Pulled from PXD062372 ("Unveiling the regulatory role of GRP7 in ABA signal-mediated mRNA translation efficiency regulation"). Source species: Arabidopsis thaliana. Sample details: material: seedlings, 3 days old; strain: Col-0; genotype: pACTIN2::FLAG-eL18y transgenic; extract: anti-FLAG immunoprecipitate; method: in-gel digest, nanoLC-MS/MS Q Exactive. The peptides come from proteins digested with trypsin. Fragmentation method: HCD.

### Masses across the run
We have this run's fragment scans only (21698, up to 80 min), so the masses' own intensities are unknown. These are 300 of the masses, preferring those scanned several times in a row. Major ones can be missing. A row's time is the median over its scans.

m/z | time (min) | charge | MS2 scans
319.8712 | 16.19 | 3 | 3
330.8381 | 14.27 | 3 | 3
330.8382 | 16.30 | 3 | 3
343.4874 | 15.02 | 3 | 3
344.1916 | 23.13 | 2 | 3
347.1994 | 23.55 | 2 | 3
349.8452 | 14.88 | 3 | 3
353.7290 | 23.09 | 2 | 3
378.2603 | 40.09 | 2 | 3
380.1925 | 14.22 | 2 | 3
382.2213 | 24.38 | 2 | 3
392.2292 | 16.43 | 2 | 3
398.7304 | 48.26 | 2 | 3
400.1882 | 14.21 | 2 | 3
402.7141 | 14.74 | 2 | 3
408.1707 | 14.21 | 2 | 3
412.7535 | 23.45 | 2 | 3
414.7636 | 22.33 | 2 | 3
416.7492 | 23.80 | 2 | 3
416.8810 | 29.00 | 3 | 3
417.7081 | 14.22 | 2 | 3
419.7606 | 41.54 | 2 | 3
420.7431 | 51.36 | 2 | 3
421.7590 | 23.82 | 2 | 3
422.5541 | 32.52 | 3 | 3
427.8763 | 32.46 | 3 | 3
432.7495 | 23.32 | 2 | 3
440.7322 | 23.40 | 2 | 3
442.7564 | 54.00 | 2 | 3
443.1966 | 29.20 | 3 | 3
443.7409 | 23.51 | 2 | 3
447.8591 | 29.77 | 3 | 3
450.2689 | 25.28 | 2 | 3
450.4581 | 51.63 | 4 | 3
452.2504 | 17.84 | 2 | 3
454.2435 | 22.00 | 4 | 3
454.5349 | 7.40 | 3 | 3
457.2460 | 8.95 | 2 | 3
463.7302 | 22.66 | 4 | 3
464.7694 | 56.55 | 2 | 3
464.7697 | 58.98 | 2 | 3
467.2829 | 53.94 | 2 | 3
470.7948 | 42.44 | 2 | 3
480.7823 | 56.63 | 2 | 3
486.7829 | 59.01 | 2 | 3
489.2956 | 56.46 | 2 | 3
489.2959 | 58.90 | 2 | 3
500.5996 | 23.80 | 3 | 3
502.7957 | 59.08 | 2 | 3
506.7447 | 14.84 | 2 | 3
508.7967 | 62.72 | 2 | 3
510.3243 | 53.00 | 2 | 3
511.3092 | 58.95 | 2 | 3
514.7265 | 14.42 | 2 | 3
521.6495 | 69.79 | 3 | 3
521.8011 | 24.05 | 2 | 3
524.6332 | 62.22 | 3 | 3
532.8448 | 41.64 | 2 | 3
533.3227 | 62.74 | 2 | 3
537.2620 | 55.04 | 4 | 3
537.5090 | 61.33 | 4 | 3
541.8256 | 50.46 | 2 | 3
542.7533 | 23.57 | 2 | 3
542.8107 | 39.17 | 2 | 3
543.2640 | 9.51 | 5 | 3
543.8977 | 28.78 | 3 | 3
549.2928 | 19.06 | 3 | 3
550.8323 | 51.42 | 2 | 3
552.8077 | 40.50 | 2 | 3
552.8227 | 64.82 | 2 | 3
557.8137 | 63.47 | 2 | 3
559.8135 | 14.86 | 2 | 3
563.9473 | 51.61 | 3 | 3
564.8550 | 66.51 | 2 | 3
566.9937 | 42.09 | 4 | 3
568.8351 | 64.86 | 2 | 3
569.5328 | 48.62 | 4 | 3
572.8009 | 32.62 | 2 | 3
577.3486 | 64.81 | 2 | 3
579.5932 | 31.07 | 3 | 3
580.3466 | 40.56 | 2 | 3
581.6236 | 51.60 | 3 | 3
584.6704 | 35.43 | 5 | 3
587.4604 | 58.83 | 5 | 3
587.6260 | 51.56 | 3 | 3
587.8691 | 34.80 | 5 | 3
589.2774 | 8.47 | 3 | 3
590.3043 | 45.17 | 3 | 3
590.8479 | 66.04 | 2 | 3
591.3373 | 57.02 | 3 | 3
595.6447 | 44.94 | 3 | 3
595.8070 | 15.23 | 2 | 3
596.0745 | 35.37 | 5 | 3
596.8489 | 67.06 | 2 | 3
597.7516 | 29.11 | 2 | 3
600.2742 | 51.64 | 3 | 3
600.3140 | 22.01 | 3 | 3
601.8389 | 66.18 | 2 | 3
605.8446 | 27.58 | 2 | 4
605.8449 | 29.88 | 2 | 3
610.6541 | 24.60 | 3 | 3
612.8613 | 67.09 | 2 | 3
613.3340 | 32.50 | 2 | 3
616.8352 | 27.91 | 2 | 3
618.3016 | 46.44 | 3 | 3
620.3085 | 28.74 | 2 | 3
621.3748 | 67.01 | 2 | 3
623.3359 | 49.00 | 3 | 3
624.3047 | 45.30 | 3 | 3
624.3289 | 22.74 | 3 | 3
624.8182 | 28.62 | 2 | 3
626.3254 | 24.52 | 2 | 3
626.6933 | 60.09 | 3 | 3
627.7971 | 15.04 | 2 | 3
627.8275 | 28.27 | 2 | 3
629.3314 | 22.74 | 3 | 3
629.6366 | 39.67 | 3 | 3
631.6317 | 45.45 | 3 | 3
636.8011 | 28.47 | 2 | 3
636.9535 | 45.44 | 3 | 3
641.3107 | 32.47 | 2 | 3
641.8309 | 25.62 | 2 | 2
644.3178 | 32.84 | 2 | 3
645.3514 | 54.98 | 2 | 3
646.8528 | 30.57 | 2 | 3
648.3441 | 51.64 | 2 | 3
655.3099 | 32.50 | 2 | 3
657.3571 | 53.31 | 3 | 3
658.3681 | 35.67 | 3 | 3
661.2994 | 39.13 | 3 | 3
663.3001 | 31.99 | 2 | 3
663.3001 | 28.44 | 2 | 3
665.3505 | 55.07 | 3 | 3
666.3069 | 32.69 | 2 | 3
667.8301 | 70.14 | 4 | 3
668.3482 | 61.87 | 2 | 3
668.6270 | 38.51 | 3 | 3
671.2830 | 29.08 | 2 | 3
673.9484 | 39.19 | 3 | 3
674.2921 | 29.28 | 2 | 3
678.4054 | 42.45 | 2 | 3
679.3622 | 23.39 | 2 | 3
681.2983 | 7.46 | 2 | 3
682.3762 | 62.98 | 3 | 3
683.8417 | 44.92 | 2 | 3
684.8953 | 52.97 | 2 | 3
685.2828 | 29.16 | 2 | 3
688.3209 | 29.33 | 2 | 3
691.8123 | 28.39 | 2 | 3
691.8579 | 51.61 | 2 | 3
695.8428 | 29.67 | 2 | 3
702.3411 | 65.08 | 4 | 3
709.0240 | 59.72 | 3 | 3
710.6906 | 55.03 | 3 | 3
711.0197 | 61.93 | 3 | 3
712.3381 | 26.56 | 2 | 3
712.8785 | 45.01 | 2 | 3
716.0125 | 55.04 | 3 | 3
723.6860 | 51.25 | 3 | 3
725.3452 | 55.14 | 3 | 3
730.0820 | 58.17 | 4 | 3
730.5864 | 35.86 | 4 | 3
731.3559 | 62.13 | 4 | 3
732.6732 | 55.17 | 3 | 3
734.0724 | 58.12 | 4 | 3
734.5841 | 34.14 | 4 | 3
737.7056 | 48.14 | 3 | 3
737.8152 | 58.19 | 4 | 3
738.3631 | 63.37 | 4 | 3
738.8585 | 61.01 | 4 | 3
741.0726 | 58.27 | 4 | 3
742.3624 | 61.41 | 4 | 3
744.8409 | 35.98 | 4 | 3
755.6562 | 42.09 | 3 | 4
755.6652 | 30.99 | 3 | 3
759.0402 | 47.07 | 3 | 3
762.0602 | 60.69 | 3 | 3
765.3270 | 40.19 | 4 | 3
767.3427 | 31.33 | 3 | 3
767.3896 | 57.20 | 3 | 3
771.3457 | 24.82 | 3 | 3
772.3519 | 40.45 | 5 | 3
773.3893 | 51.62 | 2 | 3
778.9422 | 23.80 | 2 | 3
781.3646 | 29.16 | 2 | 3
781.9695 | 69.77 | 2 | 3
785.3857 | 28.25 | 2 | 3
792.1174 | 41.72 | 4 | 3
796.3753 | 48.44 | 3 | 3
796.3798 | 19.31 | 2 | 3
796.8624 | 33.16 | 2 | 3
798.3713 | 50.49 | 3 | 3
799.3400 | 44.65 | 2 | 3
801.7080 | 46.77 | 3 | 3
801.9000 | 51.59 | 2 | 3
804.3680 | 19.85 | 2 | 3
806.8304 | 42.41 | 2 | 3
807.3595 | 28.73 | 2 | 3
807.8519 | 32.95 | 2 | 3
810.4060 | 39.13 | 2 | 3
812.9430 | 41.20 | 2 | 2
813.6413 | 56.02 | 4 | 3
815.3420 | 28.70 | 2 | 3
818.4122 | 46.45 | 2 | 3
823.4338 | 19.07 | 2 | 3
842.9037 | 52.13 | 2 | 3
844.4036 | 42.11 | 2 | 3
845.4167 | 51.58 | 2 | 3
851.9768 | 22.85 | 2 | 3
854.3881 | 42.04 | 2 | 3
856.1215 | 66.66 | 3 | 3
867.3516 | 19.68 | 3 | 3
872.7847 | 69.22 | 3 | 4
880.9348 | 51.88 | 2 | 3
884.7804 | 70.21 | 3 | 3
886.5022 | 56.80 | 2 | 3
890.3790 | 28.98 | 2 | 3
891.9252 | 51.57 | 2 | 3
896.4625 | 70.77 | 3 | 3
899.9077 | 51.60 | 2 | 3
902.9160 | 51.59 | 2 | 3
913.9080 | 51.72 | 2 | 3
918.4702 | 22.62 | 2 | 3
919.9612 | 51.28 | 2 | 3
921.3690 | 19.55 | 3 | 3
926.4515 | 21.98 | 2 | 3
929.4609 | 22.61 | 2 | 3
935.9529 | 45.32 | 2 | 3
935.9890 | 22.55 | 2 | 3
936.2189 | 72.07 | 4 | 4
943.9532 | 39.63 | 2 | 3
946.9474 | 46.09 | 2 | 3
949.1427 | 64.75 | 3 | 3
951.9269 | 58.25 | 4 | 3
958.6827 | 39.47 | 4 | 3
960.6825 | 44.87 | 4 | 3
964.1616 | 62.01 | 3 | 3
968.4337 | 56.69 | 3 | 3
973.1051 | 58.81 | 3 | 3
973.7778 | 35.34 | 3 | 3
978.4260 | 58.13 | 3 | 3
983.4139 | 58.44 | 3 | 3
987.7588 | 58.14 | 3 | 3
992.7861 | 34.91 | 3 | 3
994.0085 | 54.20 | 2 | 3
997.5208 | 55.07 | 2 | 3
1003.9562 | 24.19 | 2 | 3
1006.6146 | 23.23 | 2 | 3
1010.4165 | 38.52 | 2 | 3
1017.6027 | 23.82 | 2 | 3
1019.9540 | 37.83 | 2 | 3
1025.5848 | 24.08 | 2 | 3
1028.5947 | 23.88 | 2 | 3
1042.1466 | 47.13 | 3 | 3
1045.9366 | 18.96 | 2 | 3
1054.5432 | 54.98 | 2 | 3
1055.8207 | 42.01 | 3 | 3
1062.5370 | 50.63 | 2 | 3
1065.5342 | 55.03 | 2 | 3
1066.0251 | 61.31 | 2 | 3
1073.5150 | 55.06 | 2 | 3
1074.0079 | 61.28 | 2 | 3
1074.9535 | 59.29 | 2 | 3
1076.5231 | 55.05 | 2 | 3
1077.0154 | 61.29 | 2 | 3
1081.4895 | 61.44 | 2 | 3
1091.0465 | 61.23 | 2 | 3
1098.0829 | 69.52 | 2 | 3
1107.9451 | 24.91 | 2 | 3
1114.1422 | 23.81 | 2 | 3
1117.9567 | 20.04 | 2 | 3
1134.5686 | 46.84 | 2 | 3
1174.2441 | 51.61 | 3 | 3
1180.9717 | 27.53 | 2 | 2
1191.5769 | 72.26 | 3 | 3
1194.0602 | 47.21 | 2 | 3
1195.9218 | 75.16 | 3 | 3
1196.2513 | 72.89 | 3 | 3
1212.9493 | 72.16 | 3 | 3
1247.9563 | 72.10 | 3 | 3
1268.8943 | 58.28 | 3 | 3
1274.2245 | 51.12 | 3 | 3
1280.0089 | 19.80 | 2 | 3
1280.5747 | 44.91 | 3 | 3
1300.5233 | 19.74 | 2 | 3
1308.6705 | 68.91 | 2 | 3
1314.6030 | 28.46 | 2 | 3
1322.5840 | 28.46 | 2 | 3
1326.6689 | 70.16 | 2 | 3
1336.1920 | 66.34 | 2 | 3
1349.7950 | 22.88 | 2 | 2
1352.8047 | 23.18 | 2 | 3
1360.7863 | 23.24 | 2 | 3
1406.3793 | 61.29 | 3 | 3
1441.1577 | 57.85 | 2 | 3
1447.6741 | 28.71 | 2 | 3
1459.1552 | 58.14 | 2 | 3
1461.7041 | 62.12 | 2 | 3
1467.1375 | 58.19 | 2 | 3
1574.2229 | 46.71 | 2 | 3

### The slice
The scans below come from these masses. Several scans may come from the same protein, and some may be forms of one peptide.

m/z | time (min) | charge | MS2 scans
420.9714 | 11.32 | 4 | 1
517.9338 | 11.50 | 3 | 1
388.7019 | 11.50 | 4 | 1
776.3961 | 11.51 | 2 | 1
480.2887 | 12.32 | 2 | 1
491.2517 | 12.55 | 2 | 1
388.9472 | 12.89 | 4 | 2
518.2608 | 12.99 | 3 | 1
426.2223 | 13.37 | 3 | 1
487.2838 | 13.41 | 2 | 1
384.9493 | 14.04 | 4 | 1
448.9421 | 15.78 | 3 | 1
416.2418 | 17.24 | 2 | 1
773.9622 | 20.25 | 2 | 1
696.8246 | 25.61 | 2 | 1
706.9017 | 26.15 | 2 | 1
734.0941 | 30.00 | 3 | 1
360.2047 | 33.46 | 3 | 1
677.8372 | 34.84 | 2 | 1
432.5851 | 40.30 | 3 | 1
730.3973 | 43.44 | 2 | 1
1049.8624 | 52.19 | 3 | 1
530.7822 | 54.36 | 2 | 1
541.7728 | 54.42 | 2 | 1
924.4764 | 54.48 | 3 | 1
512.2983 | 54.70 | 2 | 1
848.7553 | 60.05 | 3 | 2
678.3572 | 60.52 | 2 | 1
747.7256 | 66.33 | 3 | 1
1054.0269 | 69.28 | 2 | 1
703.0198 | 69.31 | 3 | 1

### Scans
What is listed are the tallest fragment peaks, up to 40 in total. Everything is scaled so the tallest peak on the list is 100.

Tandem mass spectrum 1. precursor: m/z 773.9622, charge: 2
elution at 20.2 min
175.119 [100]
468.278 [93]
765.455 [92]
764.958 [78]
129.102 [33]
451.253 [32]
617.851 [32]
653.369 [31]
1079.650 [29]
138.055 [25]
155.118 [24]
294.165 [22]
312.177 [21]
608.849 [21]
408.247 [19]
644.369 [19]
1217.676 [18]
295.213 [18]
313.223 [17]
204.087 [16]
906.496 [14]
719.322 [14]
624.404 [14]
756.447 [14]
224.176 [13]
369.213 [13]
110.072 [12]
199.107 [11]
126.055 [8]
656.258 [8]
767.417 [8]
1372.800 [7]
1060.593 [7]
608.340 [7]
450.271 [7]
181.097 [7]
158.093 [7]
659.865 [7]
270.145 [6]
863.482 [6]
Identified fragments: 110.072 (H immonium); 158.093 (y1-NH3); 175.119 (y1); 181.097 (int PT-H2O); 199.107 (int PT); 224.176 (b2-H2O); 270.145 (int APT); 294.165 (int HR); 295.213 (b3-H2O); 313.223 (b3); 369.213 (int PTIG); 451.253 (y3-NH3); 468.278 (y3); 608.849 (b12^2); 617.851 (y11^2); 624.404 (b6); 644.369 (y12-H2O^2); 653.369 (y12^2); 764.958 (prec-H2O^2); 765.455 (prec-NH3^2); 906.496 (y8-NH3); 1079.650 (b11); 1217.676 (y11-NH3); 1372.800 (b13)
Likeliest peptide: KLAPTIGIAVDHRR (90%)
Source protein: Large ribosomal subunit protein eL13z (RPL13B, P41127)

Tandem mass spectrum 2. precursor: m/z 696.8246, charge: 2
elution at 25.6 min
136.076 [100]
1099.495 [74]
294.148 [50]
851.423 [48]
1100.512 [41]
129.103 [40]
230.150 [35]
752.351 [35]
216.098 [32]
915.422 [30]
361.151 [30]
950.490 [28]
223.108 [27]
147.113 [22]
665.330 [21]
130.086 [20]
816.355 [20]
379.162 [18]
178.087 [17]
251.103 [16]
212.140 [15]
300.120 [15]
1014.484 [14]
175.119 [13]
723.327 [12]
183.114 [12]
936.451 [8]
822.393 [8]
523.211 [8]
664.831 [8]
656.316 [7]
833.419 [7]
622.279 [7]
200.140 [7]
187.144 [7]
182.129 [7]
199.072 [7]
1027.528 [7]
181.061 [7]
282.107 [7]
Identified fragments: 129.103 (y1-H2O); 130.086 (y1-NH3); 136.076 (Y immonium); 147.113 (y1); 216.098 (int SQ); 223.108 (a2); 230.150 (y2-CH4SO); 251.103 (b2); 294.148 (y2); 361.151 (b3-H2O); 379.162 (b3); 664.831 (prec-CH4SO^2); 752.351 (y7-CH4SO); 816.355 (y7); 851.423 (y8-CH4SO); 915.422 (y8); 950.490 (y9-CH4SO); 1014.484 (y9); 1099.495 (b10)
Likeliest peptide: YSQVVSNALDM(+15.99)K, carrying a sodium ion in place of a proton (+21.982 Da) at an undetermined site (90%)
Source protein: Small ribosomal subunit protein uS13z/uS13y/uS13x (RPS18A, P34788)

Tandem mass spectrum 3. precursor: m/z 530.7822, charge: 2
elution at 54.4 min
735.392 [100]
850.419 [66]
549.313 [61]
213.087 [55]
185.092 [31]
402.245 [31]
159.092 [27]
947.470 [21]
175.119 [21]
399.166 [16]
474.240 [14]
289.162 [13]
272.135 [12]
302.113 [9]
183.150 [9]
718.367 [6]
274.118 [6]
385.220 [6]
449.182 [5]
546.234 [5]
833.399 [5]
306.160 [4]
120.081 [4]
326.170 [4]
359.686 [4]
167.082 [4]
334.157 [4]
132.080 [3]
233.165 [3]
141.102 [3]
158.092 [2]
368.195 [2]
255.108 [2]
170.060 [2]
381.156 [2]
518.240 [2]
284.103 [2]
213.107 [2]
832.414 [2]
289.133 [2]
Identified fragments: 120.081 (F immonium); 158.092 (y1-NH3); 159.092 (W immonium); 175.119 (y1); 183.150 (a2); 185.092 (int PD-CO); 213.087 (int PD); 272.135 (y2-NH3); 274.118 (int DW-CO); 289.162 (y2); 302.113 (int DW); 306.160 (int WF-CO); 326.170 (b3); 334.157 (int WF); 359.686 (y5-NH3^2); 368.195 (y5^2); 385.220 (y3-NH3); 399.166 (int PDW); 402.245 (y3); 449.182 (int DWF); 474.240 (y7^2); 546.234 (int PDWF); 549.313 (y4); 718.367 (y5-NH3); 735.392 (y5); 832.414 (y6-H2O); 833.399 (y6-NH3); 850.419 (y6); 947.470 (y7)
Likeliest peptide: IPDWFLNR (99%)
Source protein: Small ribosomal subunit protein uS13z/uS13y/uS13x (RPS18A, P34788)

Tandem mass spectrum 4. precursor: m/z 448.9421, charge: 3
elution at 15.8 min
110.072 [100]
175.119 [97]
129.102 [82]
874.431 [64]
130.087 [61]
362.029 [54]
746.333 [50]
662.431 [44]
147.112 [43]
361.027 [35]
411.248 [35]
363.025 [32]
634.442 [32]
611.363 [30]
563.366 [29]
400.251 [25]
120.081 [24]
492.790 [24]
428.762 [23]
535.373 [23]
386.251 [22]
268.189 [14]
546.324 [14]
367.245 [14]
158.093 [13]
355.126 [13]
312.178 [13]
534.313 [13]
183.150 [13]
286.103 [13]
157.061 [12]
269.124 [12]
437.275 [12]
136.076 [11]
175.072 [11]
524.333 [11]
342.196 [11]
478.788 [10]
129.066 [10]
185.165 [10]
Identified fragments: 110.072 (H immonium); 129.102 (y1-H2O); 130.087 (y1-NH3); 147.112 (y1); 175.119 (b3-H2O^2); 183.150 (a2); 342.196 (y6^2); 367.245 (b3); 400.251 (b7^2); 428.762 (b8^2); 492.790 (b9^2); 534.313 (b10-H2O^2); 535.373 (a5); 546.324 (y5); 563.366 (b5); 634.442 (a6); 662.431 (b6)
Likeliest peptide: PLRPVVHGQTLK (99%)
Source protein: Large ribosomal subunit protein eL13z (RPL13B, P41127) (or a close relative)

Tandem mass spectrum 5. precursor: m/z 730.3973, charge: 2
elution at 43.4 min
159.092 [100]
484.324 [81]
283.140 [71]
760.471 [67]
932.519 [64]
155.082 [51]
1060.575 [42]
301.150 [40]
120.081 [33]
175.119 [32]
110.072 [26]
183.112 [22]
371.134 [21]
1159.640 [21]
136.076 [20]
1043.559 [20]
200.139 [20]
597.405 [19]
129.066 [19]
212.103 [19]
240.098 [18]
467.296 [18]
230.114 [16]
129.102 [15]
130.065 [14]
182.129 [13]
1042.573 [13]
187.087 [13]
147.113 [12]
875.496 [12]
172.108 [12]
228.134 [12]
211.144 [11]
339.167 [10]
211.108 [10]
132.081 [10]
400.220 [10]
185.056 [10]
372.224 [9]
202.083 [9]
Identified fragments: 136.076 (Y immonium); 155.082 (b2-H2O); 175.119 (y1); 200.139 (int QV-CO); 211.144 (int LP); 212.103 (int TQ-H2O); 228.134 (int QV); 230.114 (int TQ); 283.140 (b3-H2O); 301.150 (b3); 372.224 (y6-NH3^2); 400.220 (b4); 467.296 (y4-NH3); 484.324 (y4); 597.405 (y5); 760.471 (y6); 875.496 (y7); 932.519 (y8); 1042.573 (y9-H2O); 1043.559 (y9-NH3); 1060.575 (y9); 1159.640 (y10)
Likeliest peptide: ATQVQGDYLPIVR (99%)
Source protein: Large ribosomal subunit protein eL13z (RPL13B, P41127)

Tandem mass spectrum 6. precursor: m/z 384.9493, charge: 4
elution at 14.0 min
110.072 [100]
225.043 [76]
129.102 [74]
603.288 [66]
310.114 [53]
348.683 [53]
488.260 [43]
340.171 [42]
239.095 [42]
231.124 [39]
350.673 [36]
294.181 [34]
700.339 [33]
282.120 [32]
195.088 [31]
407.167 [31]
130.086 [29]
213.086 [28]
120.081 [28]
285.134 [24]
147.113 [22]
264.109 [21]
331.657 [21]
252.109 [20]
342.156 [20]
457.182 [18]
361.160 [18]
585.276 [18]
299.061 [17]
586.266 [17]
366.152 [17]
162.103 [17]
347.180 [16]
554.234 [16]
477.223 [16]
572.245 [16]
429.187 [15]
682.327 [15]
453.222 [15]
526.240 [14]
Identified fragments: 110.072 (H immonium); 120.081 (F immonium); 129.102 (y1-H2O); 130.086 (y1-NH3); 147.113 (y1); 294.181 (y2); 310.114 (int N(+0.98)GH); 342.156 (int GHF); 350.673 (y6^2); 366.152 (int HNN); 407.167 (int PN(+0.98)GH); 457.182 (int N(+0.98)GHF); 488.260 (y4); 554.234 (int PN(+0.98)GHF); 586.266 (y5-NH3); 603.288 (y5); 700.339 (y6)
Likeliest peptide: MKHNNVIPN(+0.98)GHFK (45%)
Source protein: Large ribosomal subunit protein eL13z (RPL13B, P41127) (or a close relative), if the peptide is right

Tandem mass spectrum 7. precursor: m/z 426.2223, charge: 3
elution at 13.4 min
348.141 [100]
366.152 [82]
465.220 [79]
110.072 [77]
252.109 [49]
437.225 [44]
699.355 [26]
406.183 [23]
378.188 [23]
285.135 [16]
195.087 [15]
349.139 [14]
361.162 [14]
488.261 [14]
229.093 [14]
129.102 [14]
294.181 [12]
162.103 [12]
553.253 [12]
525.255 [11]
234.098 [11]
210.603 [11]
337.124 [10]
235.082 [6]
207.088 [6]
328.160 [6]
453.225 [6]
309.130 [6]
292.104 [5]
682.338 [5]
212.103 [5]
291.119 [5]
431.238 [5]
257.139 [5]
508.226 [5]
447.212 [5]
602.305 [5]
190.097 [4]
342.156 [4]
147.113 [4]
Identified fragments: 110.072 (H immonium); 129.102 (y1-H2O); 147.113 (y1); 195.087 (int GH); 212.103 (int PN); 229.093 (int NN); 234.098 (b2-H2O); 235.082 (b2-NH3); 252.109 (b2); 257.139 (int HF-CO); 285.135 (int HF); 294.181 (y2); 309.130 (int NGH); 328.160 (int NNV); 342.156 (int GHF); 348.141 (b3-H2O); 366.152 (b3); 406.183 (int PNGH); 431.238 (y3); 437.225 (a4); 447.212 (b4-H2O); 465.220 (b4); 488.261 (y4); 553.253 (int PNGHF); 602.305 (y5); 699.355 (y6)
Likeliest peptide: HNNVIPNGHFK (99%)
Source protein: Large ribosomal subunit protein eL13z (RPL13B, P41127) (or a close relative)

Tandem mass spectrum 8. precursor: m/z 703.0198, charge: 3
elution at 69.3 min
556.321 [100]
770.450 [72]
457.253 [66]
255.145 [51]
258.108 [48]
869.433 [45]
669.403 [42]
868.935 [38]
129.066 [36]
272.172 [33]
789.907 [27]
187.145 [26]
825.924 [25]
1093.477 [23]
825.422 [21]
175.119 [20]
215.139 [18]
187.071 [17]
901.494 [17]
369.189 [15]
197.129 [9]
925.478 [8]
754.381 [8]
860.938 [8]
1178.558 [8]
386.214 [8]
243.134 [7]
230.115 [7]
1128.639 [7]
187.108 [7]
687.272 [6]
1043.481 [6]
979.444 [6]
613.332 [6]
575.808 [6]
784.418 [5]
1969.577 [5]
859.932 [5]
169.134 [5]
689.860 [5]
Identified fragments: 129.066 (b2); 175.119 (y1); 187.071 (int GE); 187.145 (int TI-CO); 197.129 (int TI-H2O); 215.139 (int TI); 230.115 (a3); 243.134 (int EL); 255.145 (y2-NH3); 258.108 (b3); 272.172 (y2); 369.189 (y3-NH3); 386.214 (y3); 457.253 (y4); 556.321 (y5); 669.403 (y6); 689.860 (y12^2); 754.381 (y13^2); 770.450 (y7); 789.907 (y14^2); 825.422 (y15^2); 825.924 (y15^2 13C); 859.932 (y16-H2O^2); 868.935 (y16^2); 869.433 (y16^2 13C); 901.494 (y8); 925.478 (y17^2); 979.444 (b10); 1093.477 (b11)
Likeliest peptide: AGELSAAEIDNLMTIVANPR + a sodium ion in place of a proton (+21.982 Da) (site open) (90%)
Source protein: Small ribosomal subunit protein uS13z/uS13y/uS13x (RPS18A, P34788)

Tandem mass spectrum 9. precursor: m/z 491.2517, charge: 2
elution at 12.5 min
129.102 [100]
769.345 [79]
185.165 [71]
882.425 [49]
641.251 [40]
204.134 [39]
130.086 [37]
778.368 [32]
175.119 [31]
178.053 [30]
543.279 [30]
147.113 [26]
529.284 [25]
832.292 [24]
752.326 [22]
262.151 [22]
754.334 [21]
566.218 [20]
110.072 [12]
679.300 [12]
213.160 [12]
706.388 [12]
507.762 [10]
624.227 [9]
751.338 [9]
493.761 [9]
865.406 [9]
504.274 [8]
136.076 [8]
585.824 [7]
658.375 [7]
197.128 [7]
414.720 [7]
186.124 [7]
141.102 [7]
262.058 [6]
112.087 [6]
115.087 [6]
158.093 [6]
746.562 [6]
Identified fragments: 129.102 (y1-H2O); 130.086 (y1-NH3); 147.113 (y1); 185.165 (a2); 186.124 (y2-H2O); 204.134 (y2); 213.160 (b2); 751.338 (y7-H2O); 769.345 (y7); 778.368 (b7); 865.406 (y8-NH3); 882.425 (y8)
Likeliest peptide: VLNTNVDGK and a sodium ion in place of a proton (+21.982 Da), position not fixed by the fragments (90%)
Source protein: Small ribosomal subunit protein uS13z/uS13y/uS13x (RPS18A, P34788)

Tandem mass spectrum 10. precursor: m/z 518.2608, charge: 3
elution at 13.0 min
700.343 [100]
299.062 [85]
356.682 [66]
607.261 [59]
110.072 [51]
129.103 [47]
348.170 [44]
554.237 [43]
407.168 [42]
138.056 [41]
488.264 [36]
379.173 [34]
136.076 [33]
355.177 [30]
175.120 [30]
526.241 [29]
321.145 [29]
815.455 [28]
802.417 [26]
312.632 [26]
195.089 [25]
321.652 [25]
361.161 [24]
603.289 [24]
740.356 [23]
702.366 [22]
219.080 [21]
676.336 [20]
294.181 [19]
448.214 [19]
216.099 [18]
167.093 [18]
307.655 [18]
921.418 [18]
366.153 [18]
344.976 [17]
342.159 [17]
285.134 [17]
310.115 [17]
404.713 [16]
Identified fragments: 110.072 (H immonium); 129.103 (y1-H2O); 294.181 (y2); 310.115 (int N(+0.98)GH); 312.632 (b5-NH3^2); 321.145 (b5^2); 342.159 (y6-NH3^2); 366.153 (int HNN); 407.168 (int PN(+0.98)GH); 488.264 (y4); 554.237 (int PN(+0.98)GHF); 603.289 (y5); 700.343 (y6); 740.356 (b6)
Likeliest peptide: M(+15.99)KHNNVIPN(+0.98)GHFK (98%)
Source protein: Large ribosomal subunit protein eL13z (RPL13B, P41127) (or a close relative)

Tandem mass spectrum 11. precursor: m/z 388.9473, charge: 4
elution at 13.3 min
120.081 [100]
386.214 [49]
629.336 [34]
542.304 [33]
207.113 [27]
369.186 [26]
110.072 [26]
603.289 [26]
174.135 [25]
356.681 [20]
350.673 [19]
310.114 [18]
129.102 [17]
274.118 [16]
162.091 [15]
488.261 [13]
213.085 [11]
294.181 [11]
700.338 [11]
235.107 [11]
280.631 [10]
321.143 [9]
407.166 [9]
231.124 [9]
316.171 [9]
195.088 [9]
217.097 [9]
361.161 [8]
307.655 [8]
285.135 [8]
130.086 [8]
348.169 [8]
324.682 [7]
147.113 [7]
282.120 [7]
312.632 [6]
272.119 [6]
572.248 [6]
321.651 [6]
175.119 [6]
Same neutral mass as scan 10, at another charge and at about the same time. The peaks in common include that scan's b5^2, y2, y4, y5 and y6.
Identified fragments: 110.072 (H immonium); 120.081 (F immonium); 129.102 (y1-H2O); 130.086 (y1-NH3); 147.113 (y1); 294.181 (y2); 310.114 (int N(+0.98)GH); 312.632 (b5-NH3^2); 321.143 (b5^2); 350.673 (y6^2); 407.166 (int PN(+0.98)GH); 488.261 (y4); 603.289 (y5); 700.338 (y6)
Likeliest peptide: M(+15.99)KHNNVIPN(+0.98)GHFK (98%)
Source protein: Large ribosomal subunit protein eL13z (RPL13B, P41127) (or a close relative)

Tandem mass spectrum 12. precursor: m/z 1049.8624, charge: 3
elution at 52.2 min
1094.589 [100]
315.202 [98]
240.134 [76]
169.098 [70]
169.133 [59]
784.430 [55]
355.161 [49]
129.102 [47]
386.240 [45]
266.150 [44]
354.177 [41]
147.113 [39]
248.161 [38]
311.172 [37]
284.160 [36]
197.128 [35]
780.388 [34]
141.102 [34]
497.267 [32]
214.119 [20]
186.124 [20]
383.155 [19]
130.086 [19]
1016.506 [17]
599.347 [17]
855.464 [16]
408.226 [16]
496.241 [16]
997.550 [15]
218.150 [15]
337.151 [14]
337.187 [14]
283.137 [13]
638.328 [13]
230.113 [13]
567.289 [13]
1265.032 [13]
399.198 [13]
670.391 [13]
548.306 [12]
Identified fragments: 129.102 (y1-H2O); 130.086 (y1-NH3); 147.113 (y1); 186.124 (a2); 214.119 (b2); 218.150 (y2); 230.113 (int SAA); 240.134 (int AAP); 266.150 (int PVS-H2O); 283.137 (int GGAP); 284.160 (int PVS); 311.172 (int AAAP); 315.202 (y3); 386.240 (y4); 497.267 (int PVSAAA); 599.347 (y7); 670.391 (y8); 784.430 (y10); 855.464 (y11); 997.550 (y13); 1016.506 (b9); 1094.589 (y14)
Likeliest peptide: NVTDLIM(+15.99)NVGAGGGGGGAPVSAAAPAAAGGAAAAAPAK (90%)
Source protein: Large ribosomal subunit protein P1z (RPP1B, O23095)

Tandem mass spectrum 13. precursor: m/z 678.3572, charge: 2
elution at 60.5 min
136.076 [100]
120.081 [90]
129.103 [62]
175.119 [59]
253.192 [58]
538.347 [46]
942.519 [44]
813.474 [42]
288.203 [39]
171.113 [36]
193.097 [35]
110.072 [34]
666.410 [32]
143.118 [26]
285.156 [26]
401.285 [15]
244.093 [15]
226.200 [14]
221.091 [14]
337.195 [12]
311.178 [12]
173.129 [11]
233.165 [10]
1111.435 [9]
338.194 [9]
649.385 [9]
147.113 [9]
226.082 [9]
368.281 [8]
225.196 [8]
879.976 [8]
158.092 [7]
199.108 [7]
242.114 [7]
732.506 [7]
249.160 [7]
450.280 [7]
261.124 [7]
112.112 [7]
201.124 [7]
Identified fragments: 110.072 (H immonium); 120.081 (F immonium); 143.118 (a2); 158.092 (y1-NH3); 171.113 (b2); 175.119 (y1); 226.082 (int NE-H2O); 244.093 (int NE); 285.156 (b3); 288.203 (y2); 401.285 (y3); 538.347 (y4); 649.385 (y5-NH3); 666.410 (y5); 813.474 (y6); 942.519 (y7)
Likeliest peptide: VANEEFQHILR (99%)
Source protein: Small ribosomal subunit protein uS13z/uS13y/uS13x (RPS18A, P34788)

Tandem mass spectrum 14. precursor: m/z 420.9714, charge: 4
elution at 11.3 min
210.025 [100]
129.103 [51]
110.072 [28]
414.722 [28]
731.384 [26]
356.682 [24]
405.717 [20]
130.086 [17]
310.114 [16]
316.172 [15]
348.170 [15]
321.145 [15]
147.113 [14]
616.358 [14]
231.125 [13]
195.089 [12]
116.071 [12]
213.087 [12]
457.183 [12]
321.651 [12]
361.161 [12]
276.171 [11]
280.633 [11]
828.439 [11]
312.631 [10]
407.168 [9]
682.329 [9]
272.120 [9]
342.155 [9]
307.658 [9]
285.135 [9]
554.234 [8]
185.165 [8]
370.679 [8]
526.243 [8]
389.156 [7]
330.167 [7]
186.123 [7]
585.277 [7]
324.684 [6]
Identified fragments: 110.072 (H immonium); 129.103 (y1-H2O); 130.086 (y1-NH3); 147.113 (y1); 310.114 (int N(+0.98)GH); 312.631 (b5-NH3^2); 321.145 (b5^2); 342.155 (int GHF); 370.679 (b6^2); 407.168 (int PN(+0.98)GH); 414.722 (y7^2); 457.183 (int N(+0.98)GHF); 554.234 (int PN(+0.98)GHF); 616.358 (y5); 682.329 (int PN(+0.98)GHFK); 731.384 (y6); 828.439 (y7)
Likeliest peptide: M(+15.99)KHNNVIPN(+0.98)GHFKK (50%)
Source protein: Large ribosomal subunit protein eL13z (RPL13B, P41127) (or a close relative), if the peptide is right

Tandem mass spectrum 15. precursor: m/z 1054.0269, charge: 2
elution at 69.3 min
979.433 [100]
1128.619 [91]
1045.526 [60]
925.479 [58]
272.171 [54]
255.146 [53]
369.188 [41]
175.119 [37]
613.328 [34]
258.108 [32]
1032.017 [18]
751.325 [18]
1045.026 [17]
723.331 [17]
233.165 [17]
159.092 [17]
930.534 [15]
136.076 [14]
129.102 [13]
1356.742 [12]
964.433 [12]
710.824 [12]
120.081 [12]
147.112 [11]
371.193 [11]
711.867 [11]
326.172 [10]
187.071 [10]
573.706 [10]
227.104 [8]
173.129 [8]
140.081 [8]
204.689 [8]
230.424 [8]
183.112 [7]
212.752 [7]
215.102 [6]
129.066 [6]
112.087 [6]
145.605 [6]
Identified fragments: 112.087 (R-NH3 immonium); 129.066 (b2); 175.119 (y1); 187.071 (int GE); 255.146 (y2-NH3); 258.108 (b3); 272.171 (y2); 369.188 (y3-NH3); 371.193 (b4); 613.328 (y11-H2O^2); 723.331 (a8); 751.325 (b8); 925.479 (y17^2); 979.433 (b10); 1045.026 (prec-H2O^2); 1045.526 (prec-NH3^2); 1128.619 (y10); 1356.742 (y12)
Likeliest peptide: AGELSAAEIDNLMTIVANPR with a sodium ion in place of a proton (+21.982 Da) (unlocalised) (40%)
Source protein: Small ribosomal subunit protein uS13z/uS13y/uS13x (RPS18A, P34788), if the peptide is right

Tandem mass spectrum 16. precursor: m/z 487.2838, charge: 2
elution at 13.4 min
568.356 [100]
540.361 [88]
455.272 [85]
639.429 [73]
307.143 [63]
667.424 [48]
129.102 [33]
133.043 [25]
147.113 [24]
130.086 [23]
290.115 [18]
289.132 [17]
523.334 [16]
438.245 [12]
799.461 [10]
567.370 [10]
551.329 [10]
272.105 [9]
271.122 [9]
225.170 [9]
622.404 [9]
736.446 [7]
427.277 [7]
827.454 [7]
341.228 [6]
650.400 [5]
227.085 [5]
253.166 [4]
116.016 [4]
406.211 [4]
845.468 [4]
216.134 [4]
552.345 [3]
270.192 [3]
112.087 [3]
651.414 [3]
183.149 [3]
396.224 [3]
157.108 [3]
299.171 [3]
Identified fragments: 112.087 (R-NH3 immonium); 129.102 (y1-H2O); 130.086 (y1-NH3); 133.043 (C(cam) immonium); 147.113 (y1); 253.166 (b2-NH3); 270.192 (b2); 289.132 (y2-H2O); 290.115 (y2-NH3); 299.171 (int LAN); 307.143 (y2); 341.228 (b3); 406.211 (y3); 427.277 (a4); 438.245 (b4-NH3); 455.272 (b4); 540.361 (a5); 551.329 (b5-NH3); 568.356 (b5); 639.429 (a6); 650.400 (b6-NH3); 667.424 (b6); 799.461 (a7); 827.454 (b7)
Likeliest peptide: RLANIVC(+57.02)K (99%)
Source protein: Small ribosomal subunit protein uS13z/uS13y/uS13x (RPS18A, P34788)

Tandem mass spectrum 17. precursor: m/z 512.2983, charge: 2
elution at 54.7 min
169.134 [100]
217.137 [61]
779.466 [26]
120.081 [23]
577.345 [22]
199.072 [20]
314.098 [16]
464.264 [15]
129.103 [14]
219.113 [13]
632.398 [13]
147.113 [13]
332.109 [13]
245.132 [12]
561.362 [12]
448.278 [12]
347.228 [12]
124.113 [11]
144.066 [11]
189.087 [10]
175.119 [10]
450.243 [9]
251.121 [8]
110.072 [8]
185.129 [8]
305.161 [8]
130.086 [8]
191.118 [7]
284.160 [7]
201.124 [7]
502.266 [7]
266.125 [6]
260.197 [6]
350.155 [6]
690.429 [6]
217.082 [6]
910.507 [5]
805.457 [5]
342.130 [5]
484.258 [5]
Identified fragments: 120.081 (F immonium); 129.103 (y1-H2O); 130.086 (y1-NH3); 147.113 (y1); 217.137 (a2); 245.132 (b2); 260.197 (y2); 347.228 (y3); 350.155 (int MFA); 448.278 (y4); 561.362 (y5); 632.398 (y6); 779.466 (y7); 910.507 (y8)
Likeliest peptide: IMFALTSIK (99%)
Source protein: Small ribosomal subunit protein uS13z/uS13y/uS13x (RPS18A, P34788)
Likely co-fragmented peptide: DTDILAAFR [z=2] - 175.119 (y1); 217.082 (b2); 332.109 (b3); 464.264 (y4); 577.345 (y5); 690.429 (y6); 805.457 (y7)

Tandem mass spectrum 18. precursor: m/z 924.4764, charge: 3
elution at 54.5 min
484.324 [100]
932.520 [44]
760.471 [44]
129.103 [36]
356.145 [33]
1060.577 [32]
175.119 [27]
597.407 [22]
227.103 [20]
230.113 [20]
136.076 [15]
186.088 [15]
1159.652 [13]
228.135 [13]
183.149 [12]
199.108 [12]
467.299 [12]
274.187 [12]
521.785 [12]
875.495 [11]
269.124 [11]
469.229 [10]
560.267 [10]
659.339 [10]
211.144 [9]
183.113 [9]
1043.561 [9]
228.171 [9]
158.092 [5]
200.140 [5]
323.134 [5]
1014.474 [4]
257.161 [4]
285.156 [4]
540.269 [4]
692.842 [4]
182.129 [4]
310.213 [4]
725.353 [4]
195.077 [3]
Compared with scan 5, this peptide measures about 1311.63 Da heavier. Recurring here: that scan's y1, y4, y5, y6, y7, y8, y9 and y10.
Identified fragments: 136.076 (Y immonium); 158.092 (y1-NH3); 175.119 (y1); 186.088 (int AN); 199.108 (int TP); 200.140 (int KA); 211.144 (b2-NH3); 227.103 (int PE); 228.135 (int QV); 228.171 (b2); 230.113 (int TQ); 257.161 (y2-NH3); 274.187 (y2); 285.156 (int VQG); 310.213 (int PIV); 356.145 (int PEE); 467.299 (y4-NH3); 469.229 (int PEEL); 484.324 (y4); 521.785 (y9-H2O^2); 540.269 (int PEELA); 597.407 (y5); 659.339 (b7); 760.471 (y6); 875.495 (y7); 932.520 (y8); 1014.474 (b10); 1043.561 (y9-NH3); 1060.577 (y9); 1159.652 (y10)
Likeliest peptide: VKAGDSTPEELANATQVQGDYLPIVR (90%)
Source protein: Large ribosomal subunit protein eL13z (RPL13B, P41127)

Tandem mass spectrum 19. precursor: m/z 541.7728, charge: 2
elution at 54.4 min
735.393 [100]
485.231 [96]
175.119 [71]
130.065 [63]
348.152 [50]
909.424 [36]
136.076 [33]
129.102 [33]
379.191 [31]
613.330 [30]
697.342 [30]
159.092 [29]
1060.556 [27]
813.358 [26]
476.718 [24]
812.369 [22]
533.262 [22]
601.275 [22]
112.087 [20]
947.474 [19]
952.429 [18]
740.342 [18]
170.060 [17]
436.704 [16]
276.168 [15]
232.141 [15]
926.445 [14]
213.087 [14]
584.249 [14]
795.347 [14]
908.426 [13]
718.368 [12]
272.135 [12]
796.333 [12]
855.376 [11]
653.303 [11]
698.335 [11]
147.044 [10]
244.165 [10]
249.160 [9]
Against scan 3, the neutral mass is about 21.98 Da heavier. Recurring here: scan 3's y1 and y5. Shifted by that mass, divided by the ion's charge: that scan's b3 to 348.152, y7^2 to 485.231.
Identified fragments: 112.087 (R-NH3 immonium); 159.092 (W immonium); 175.119 (y1); 272.135 (y2-NH3); 348.152 (b3); 436.704 (y6^2); 476.718 (y7-NH3^2); 485.231 (y7^2); 533.262 (prec-NH3^2); 584.249 (int D(+21.98)WFL); 718.368 (y5-NH3); 735.393 (y5); 795.347 (int PD(+21.98)WFLN); 855.376 (y6-NH3); 908.426 (b7); 952.429 (y7-NH3)
Likeliest peptide: IPDWFLNR + a sodium ion in place of a proton (+21.982 Da) (site open) (90%)
Source protein: Small ribosomal subunit protein uS13z/uS13y/uS13x (RPS18A, P34788)

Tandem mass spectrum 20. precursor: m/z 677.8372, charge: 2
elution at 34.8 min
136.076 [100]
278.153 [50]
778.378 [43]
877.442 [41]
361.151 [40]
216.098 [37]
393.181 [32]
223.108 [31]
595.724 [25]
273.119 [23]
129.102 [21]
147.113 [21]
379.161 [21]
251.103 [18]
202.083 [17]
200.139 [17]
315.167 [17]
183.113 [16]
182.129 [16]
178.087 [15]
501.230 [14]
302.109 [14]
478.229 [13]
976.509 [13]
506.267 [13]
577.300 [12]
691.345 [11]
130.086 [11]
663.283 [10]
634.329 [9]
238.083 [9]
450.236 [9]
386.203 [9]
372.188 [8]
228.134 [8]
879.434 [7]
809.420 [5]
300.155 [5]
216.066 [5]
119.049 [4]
Compared with scan 2, the neutral mass is about 37.97 Da lighter. Shared peaks include scan 2's b2, b3 and y1. Moved by the same mass: that scan's y8 to 877.442, y9 to 976.509.
Identified fragments: 129.102 (y1-H2O); 130.086 (y1-NH3); 136.076 (Y immonium); 147.113 (y1); 200.139 (int QV-CO); 202.083 (int SN); 216.098 (int SQ); 223.108 (a2); 228.134 (int QV); 251.103 (b2); 273.119 (int SNA); 278.153 (y2); 300.155 (int ALD); 315.167 (int SQV); 361.151 (b3-H2O); 372.188 (int VSNA); 379.161 (b3); 386.203 (int SNAL); 393.181 (y3); 450.236 (a4); 478.229 (b4); 506.267 (y4); 577.300 (b5); 691.345 (y6); 778.378 (b7); 877.442 (y8); 976.509 (y9)
Likeliest peptide: YSQVVSNALDMK (99%)
Source protein: Small ribosomal subunit protein uS13z/uS13y/uS13x (RPS18A, P34788)

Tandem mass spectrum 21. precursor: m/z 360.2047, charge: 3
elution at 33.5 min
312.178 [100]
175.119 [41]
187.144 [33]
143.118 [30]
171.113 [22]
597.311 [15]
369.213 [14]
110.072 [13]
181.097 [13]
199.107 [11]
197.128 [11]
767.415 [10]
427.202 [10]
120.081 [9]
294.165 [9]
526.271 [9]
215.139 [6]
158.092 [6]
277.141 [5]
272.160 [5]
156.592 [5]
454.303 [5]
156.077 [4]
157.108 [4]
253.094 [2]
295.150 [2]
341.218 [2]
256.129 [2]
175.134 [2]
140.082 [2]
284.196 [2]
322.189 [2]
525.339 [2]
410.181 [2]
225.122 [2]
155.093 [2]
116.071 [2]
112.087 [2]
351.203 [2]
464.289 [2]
Identified fragments: 110.072 (H immonium); 112.087 (R-NH3 immonium); 156.592 (y2^2); 157.108 (y1-H2O); 158.092 (y1-NH3); 171.113 (a2); 175.119 (y1); 181.097 (b2-H2O); 187.144 (int TI-CO); 197.128 (int TI-H2O); 199.107 (b2); 215.139 (int TI); 253.094 (int DH); 272.160 (int TIG); 284.196 (a3); 294.165 (y2-H2O); 295.150 (y2-NH3); 312.178 (y2); 341.218 (a4); 351.203 (b4-H2O); 369.213 (b4); 410.181 (y3-NH3); 427.202 (y3); 464.289 (b5-H2O); 526.271 (y4); 597.311 (y5); 767.415 (b8)
Likeliest peptide: PTIGIAVDHR (99%)
Source protein: Large ribosomal subunit protein eL13z (RPL13B, P41127)

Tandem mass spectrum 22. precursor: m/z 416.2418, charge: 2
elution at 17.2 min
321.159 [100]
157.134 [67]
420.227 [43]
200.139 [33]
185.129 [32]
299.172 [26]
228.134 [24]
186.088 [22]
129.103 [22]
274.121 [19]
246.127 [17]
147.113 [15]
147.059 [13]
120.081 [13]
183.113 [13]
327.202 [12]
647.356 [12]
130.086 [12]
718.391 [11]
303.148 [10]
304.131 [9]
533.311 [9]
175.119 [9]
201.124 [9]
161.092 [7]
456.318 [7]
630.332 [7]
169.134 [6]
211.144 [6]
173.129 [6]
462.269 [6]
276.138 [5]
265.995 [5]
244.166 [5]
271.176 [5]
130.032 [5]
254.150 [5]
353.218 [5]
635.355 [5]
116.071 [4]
Identified fragments: 129.103 (y1-H2O); 130.086 (y1-NH3); 147.113 (y1); 157.134 (a2); 185.129 (b2); 186.088 (int AN); 200.139 (int NI-CO); 228.134 (int NI); 246.127 (int VC(+71.04)-CO); 271.176 (a3); 274.121 (int VC(+71.04)); 299.172 (b3); 303.148 (y2-H2O); 304.131 (y2-NH3); 321.159 (y2); 327.202 (int NIV); 420.227 (y3); 533.311 (y4); 630.332 (y5-NH3); 647.356 (y5); 718.391 (y6)
Likeliest peptide: LANIVC(+71.04)K (90%)
Source protein: Small ribosomal subunit protein uS13z/uS13y/uS13x (RPS18A, P34788)

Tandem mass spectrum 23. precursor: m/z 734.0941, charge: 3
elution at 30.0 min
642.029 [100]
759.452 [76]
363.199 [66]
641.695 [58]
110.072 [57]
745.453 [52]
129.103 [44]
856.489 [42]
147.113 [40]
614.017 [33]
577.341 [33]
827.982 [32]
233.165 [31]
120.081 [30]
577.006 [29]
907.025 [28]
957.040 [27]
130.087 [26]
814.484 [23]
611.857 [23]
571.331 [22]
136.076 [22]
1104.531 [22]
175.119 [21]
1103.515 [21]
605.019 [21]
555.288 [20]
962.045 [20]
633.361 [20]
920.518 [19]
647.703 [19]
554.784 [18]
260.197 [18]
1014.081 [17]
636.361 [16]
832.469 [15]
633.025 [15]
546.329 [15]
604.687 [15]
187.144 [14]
Compared with scan 4, this peptide measures about 855.46 Da heavier. Shared peaks include that scan's y1 and y5. Moved by the same mass, divided by the ion's charge: that scan's b7^2 to 827.982 (b15^2 here), b8^2 to 856.489 (b16^2 here), b9^2 to 920.518 (b17^2 here).
Identified fragments: 110.072 (H immonium); 120.081 (F immonium); 129.103 (y1-H2O); 130.087 (y1-NH3); 147.113 (y1); 233.165 (a2); 260.197 (y2); 546.329 (y5); 611.857 (b11^2); 759.452 (b14^2); 827.982 (b15^2); 856.489 (b16^2); 920.518 (b17^2); 962.045 (b18-H2O^2)
Likeliest peptide: IFPRPTSGPLRPVVHGQTLK (90%)
Source protein: Large ribosomal subunit protein eL13z (RPL13B, P41127) (or a close relative)

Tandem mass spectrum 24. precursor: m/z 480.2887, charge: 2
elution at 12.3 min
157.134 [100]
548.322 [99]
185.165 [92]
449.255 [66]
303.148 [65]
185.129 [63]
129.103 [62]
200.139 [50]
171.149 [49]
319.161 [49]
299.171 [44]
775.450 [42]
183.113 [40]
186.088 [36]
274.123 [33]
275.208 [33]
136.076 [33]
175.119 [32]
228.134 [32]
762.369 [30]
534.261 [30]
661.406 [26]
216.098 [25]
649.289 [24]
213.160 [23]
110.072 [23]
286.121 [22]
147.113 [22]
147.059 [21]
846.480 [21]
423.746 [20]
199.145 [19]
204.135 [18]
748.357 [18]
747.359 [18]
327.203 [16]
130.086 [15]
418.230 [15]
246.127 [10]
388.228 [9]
Relative to scan 22, this peptide measures about 128.09 Da heavier. Recurring here: scan 22's b2, b3 and y1. Shifted by that mass: that scan's y2 to 449.255 (y3 here), y3 to 548.322 (y4 here), y4 to 661.406 (y5 here), y5 to 775.450 (y6 here), y6 to 846.480 (y7 here).
Identified fragments: 129.103 (y1-H2O); 130.086 (y1-NH3); 147.113 (y1); 157.134 (a2); 185.129 (b2); 275.208 (y2); 299.171 (b3); 327.203 (int NIV); 388.228 (y6^2); 423.746 (y7^2); 449.255 (y3); 548.322 (y4); 661.406 (y5); 775.450 (y6); 846.480 (y7)
Likeliest peptide: LANIVC(+71.04)KK (90%)
Source protein: Small ribosomal subunit protein uS13z/uS13y/uS13x (RPS18A, P34788)

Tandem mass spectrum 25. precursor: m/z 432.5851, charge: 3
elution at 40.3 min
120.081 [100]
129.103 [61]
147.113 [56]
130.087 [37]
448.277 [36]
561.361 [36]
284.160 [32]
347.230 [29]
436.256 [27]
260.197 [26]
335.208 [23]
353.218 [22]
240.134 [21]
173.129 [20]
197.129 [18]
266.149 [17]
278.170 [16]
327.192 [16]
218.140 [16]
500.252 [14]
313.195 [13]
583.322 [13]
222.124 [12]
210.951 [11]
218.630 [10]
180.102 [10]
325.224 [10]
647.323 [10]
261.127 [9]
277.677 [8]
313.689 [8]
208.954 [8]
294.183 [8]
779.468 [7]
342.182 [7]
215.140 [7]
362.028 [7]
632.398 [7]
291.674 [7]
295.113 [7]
Relative to scan 17, the neutral mass is about 272.15 Da heavier. The peaks in common include that scan's y1, y2, y3, y4, y5, y6 and y7.
Identified fragments: 120.081 (F immonium); 129.103 (y1-H2O); 130.087 (y1-NH3); 147.113 (y1); 197.129 (int LT-H2O); 215.140 (int LT); 240.134 (b2-NH3); 260.197 (y2); 261.127 (int IM(+15.99)); 295.113 (int M(+15.99)F); 347.230 (y3); 353.218 (b3-NH3); 448.277 (y4); 500.252 (b4-NH3); 561.361 (y5); 632.398 (y6); 647.323 (b5-NH3); 779.468 (y7)
Likeliest peptide: QKIM(+15.99)FALTSIK (99%)
Source protein: Small ribosomal subunit protein uS13z/uS13y/uS13x (RPS18A, P34788)

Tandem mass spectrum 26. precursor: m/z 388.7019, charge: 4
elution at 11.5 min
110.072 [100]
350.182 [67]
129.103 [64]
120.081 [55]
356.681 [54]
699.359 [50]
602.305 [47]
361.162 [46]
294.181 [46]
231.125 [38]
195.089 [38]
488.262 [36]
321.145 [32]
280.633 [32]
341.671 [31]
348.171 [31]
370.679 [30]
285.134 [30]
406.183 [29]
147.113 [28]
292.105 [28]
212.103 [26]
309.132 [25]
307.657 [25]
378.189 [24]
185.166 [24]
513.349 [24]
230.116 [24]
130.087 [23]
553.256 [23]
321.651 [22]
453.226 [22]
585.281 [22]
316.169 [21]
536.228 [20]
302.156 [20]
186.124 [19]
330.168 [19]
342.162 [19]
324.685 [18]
Compared with scan 11, this peptide measures about 0.98 Da lighter. Recurring here: that scan's b5^2, y1, y2 and y4. Shifted by that mass, divided by the ion's charge: that scan's y5 to 602.305, y6 to 699.359, y6^2 to 350.182.
Identified fragments: 110.072 (H immonium); 120.081 (F immonium); 129.103 (y1-H2O); 130.087 (y1-NH3); 147.113 (y1); 195.089 (int GH); 212.103 (int PN); 285.134 (int HF); 294.181 (y2); 309.132 (int NGH); 321.145 (b5^2); 341.671 (y6-NH3^2); 350.182 (y6^2); 370.679 (b6^2); 406.183 (int PNGH); 488.262 (y4); 553.256 (int PNGHF); 585.281 (y5-NH3); 602.305 (y5); 699.359 (y6)
Likeliest peptide: M(+15.99)KHNNVIPNGHFK (99%)
Source protein: Large ribosomal subunit protein eL13z (RPL13B, P41127) (or a close relative)

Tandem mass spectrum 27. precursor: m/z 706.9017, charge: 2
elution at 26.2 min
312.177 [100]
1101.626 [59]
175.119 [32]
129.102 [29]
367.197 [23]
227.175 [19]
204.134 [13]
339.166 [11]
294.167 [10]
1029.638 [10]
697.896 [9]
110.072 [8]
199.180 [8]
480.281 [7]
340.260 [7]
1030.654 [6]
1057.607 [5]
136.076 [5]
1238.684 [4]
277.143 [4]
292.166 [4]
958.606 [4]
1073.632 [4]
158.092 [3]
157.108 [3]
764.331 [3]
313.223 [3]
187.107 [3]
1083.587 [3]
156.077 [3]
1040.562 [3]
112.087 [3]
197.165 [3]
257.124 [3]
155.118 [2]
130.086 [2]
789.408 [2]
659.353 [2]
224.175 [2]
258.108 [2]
Identified fragments: 110.072 (H immonium); 112.087 (R-NH3 immonium); 157.108 (y1-H2O); 158.092 (y1-NH3); 175.119 (y1); 224.175 (b2-H2O); 294.167 (y2-H2O); 312.177 (y2); 313.223 (b3); 697.896 (prec-H2O^2); 1073.632 (a11); 1101.626 (b11); 1238.684 (b12)
Likeliest peptide: KLAPTIGIAVDHR plus a sodium ion in place of a proton (+21.982 Da), site not determined (40%)
Source protein: Large ribosomal subunit protein eL13z (RPL13B, P41127), if the peptide is right

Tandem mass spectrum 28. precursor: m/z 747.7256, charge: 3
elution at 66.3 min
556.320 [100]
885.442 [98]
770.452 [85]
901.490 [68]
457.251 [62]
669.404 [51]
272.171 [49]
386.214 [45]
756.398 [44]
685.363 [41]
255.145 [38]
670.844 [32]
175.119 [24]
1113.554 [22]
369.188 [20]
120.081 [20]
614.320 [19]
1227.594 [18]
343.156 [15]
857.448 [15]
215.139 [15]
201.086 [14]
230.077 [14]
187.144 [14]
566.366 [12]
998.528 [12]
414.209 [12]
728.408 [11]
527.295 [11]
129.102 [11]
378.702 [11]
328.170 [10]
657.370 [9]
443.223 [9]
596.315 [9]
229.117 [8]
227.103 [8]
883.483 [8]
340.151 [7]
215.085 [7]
Compared with scan 8, this peptide measures about 134.12 Da heavier. Shared peaks include scan 8's y1, y2, y3, y4, y5, y6, y7 and y8. Moved by the same mass: that scan's b10 to 1113.554 (b11 here), b11 to 1227.594 (b12 here).
Identified fragments: 175.119 (y1); 187.144 (int TI-CO); 201.086 (int AE); 215.139 (int TI); 229.117 (int ID); 230.077 (int DN); 255.145 (y2-NH3); 272.171 (y2); 369.188 (y3-NH3); 378.702 (b8^2); 386.214 (y3); 414.209 (b4); 443.223 (b9^2); 457.251 (y4); 527.295 (b5); 556.320 (y5); 596.315 (b6-H2O); 614.320 (b6); 657.370 (a7); 669.404 (y6); 670.844 (b13^2); 685.363 (b7); 728.408 (a8); 756.398 (b8); 770.452 (y7); 857.448 (a9); 883.483 (y8-H2O); 885.442 (b9); 901.490 (y8); 998.528 (b10); 1113.554 (b11); 1227.594 (b12)
Likeliest peptide: RAGELSAAEIDNLMTIVANPR (99%)
Source protein: Small ribosomal subunit protein uS13z/uS13y/uS13x (RPS18A, P34788)

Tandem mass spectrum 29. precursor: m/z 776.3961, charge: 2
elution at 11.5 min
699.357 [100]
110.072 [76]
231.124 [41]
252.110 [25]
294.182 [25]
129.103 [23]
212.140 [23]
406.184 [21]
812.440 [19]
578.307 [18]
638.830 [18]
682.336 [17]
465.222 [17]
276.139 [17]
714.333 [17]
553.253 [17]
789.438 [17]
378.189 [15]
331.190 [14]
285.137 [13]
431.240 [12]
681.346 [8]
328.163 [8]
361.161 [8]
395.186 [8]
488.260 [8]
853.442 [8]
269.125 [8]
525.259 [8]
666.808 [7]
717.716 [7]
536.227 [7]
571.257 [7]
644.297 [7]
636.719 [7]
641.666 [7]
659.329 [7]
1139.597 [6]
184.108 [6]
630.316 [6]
Same neutral mass as scan 26, in a different charge state and at about the same time. Shared peaks include that scan's y2, y4 and y6.
Identified fragments: 110.072 (H immonium); 129.103 (y1-H2O); 212.140 (b2-CH4SO); 252.110 (int HN); 269.125 (int PNG); 276.139 (b2); 285.137 (int HF); 294.182 (y2); 328.163 (int NNV); 395.186 (b3-H2O); 406.184 (int PNGH); 431.240 (y3); 465.222 (int HNNV); 488.260 (y4); 553.253 (int PNGHF); 630.316 (y11-NH3^2); 638.830 (y11^2); 682.336 (y6-NH3); 699.357 (y6); 789.438 (b7-CH4SO); 812.440 (y7); 853.442 (b7); 1139.597 (y10)
Likeliest peptide: M(+15.99)KHNNVIPNGHFK (99%)
Source protein: Large ribosomal subunit protein eL13z (RPL13B, P41127) (or a close relative)

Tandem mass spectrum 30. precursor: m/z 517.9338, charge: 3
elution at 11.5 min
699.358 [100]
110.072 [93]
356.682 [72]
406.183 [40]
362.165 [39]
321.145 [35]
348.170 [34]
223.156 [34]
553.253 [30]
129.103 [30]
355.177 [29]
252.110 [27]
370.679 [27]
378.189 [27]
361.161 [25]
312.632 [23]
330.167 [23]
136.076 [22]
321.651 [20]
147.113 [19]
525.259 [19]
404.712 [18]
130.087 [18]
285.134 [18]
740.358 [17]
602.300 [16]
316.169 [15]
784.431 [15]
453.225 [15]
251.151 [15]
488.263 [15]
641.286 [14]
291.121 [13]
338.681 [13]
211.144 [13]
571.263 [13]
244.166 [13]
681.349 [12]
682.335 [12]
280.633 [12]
The same neutral mass as scan 26, in a different charge state and at about the same time. Recurring here: that scan's b5^2, b6^2, y1, y4, y5 and y6.
Identified fragments: 110.072 (H immonium); 129.103 (y1-H2O); 130.087 (y1-NH3); 147.113 (y1); 211.144 (int IP); 252.110 (int HN); 285.134 (int HF); 312.632 (b5-NH3^2); 321.145 (b5^2); 362.165 (b6-NH3^2); 370.679 (b6^2); 406.183 (int PNGH); 488.263 (y4); 553.253 (int PNGHF); 602.300 (y5); 641.286 (b5); 682.335 (y6-NH3); 699.358 (y6); 740.358 (b6)
Likeliest peptide: M(+15.99)KHNNVIPNGHFK (99%)
Source protein: Large ribosomal subunit protein eL13z (RPL13B, P41127) (or a close relative)

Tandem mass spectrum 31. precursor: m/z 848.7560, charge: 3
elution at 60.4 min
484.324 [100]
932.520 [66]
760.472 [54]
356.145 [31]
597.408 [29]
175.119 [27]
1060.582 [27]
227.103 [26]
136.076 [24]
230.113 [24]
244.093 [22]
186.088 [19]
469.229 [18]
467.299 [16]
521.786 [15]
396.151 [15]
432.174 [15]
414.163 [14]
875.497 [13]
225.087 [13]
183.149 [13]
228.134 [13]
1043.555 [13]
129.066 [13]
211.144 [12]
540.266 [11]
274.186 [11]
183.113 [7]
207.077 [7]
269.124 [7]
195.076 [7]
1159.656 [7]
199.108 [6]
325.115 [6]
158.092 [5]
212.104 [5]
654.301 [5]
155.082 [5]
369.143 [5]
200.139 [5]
Relative to scan 18, this peptide measures about 227.16 Da lighter. Shared peaks include that scan's y2, y4, y5, y6, y7, y8, y9 and y10. Shifted by that mass: that scan's b7 to 432.174 (b5 here).
Identified fragments: 129.066 (b2); 136.076 (Y immonium); 158.092 (y1-NH3); 175.119 (y1); 183.149 (int LP-CO); 186.088 (int AN); 199.108 (int TP); 200.139 (int QV-CO); 211.144 (int LP); 212.104 (int TQ-H2O); 227.103 (int PE); 228.134 (int QV); 230.113 (int TQ); 244.093 (b3); 274.186 (y2); 356.145 (int PEE); 414.163 (b5-H2O); 432.174 (b5); 467.299 (y4-NH3); 469.229 (int PEEL); 484.324 (y4); 521.786 (y9-H2O^2); 540.266 (int PEELA); 597.408 (y5); 760.472 (y6); 875.497 (y7); 932.520 (y8); 1043.555 (y9-NH3); 1060.582 (y9); 1159.656 (y10)
Likeliest peptide: AGDSTPEELANATQVQGDYLPIVR (99%)
Source protein: Large ribosomal subunit protein eL13z (RPL13B, P41127)

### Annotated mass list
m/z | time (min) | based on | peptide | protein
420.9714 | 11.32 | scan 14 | M(+15.99)KHNNVIPN(+0.98)GHFKK (only a guess) | RPL13B (or a close relative), if the peptide is right
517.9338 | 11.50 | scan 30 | M(+15.99)KHNNVIPNGHFK | RPL13B (or a close relative)
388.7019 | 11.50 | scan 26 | M(+15.99)KHNNVIPNGHFK | RPL13B (or a close relative)
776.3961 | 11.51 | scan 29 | M(+15.99)KHNNVIPNGHFK | RPL13B (or a close relative)
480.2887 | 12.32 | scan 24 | LANIVC(+71.04)KK | RPS18A
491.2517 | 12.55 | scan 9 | VLNTNVDGK, carrying a sodium ion in place of a proton (+21.982 Da) at an undetermined site | RPS18A
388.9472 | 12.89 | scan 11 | M(+15.99)KHNNVIPN(+0.98)GHFK | RPL13B (or a close relative)
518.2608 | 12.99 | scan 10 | M(+15.99)KHNNVIPN(+0.98)GHFK | RPL13B (or a close relative)
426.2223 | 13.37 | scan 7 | HNNVIPNGHFK | RPL13B (or a close relative)
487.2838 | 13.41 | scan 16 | RLANIVC(+57.02)K | RPS18A
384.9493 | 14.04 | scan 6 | MKHNNVIPN(+0.98)GHFK (only a guess) | RPL13B (or a close relative), if the peptide is right
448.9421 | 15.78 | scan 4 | PLRPVVHGQTLK | RPL13B (or a close relative)
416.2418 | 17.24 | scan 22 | LANIVC(+71.04)K | RPS18A
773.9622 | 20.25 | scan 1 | KLAPTIGIAVDHRR | RPL13B
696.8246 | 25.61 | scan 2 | YSQVVSNALDM(+15.99)K + a sodium ion in place of a proton (+21.982 Da) (site open) | RPS18A
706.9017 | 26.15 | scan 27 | KLAPTIGIAVDHR and a sodium ion in place of a proton (+21.982 Da), position not fixed by the fragments (only a guess) | RPL13B, if the peptide is right
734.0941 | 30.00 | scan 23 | IFPRPTSGPLRPVVHGQTLK | RPL13B (or a close relative)
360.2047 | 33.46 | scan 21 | PTIGIAVDHR | RPL13B
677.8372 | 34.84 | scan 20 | YSQVVSNALDMK | RPS18A
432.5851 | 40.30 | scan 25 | QKIM(+15.99)FALTSIK | RPS18A
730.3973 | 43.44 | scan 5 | ATQVQGDYLPIVR | RPL13B
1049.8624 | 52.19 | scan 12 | NVTDLIM(+15.99)NVGAGGGGGGAPVSAAAPAAAGGAAAAAPAK | RPP1B
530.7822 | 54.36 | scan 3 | IPDWFLNR | RPS18A
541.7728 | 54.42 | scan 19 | IPDWFLNR, carrying a sodium ion in place of a proton (+21.982 Da) at an undetermined site | RPS18A
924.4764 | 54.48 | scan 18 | VKAGDSTPEELANATQVQGDYLPIVR | RPL13B
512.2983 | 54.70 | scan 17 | IMFALTSIK | RPS18A
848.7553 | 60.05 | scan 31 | AGDSTPEELANATQVQGDYLPIVR | RPL13B
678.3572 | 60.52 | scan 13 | VANEEFQHILR | RPS18A
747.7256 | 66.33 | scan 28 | RAGELSAAEIDNLMTIVANPR | RPS18A
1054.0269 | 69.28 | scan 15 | AGELSAAEIDNLMTIVANPR plus a sodium ion in place of a proton (+21.982 Da), site not determined (only a guess) | RPS18A, if the peptide is right
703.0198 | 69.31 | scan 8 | AGELSAAEIDNLMTIVANPR plus a sodium ion in place of a proton (+21.982 Da), site not determined | RPS18A

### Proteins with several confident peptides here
- Scans 1, 4, 5, 7, 10, 11, 18, 21, 23, 26, 29, 30 and 31: 9 peptides of Large ribosomal subunit protein eL13z (RPL13B, P41127). These scans cover residues 1-13, 44-63, 87-100 and 132-157 of its 206 residues. 4 of the peptides could also come from a close relative. Scans 6, 14 and 27 may belong here too.
- Scans 2, 3, 8, 9, 13, 16, 17, 19, 20, 22, 24, 25 and 28: 11 peptides of Small ribosomal subunit protein uS13z/uS13y/uS13x (RPS18A, P34788). These scans cover residues 4-34, 39-47, 55-75, 79-86 and 95-106 of its 152 residues. Scan 15 may belong here too.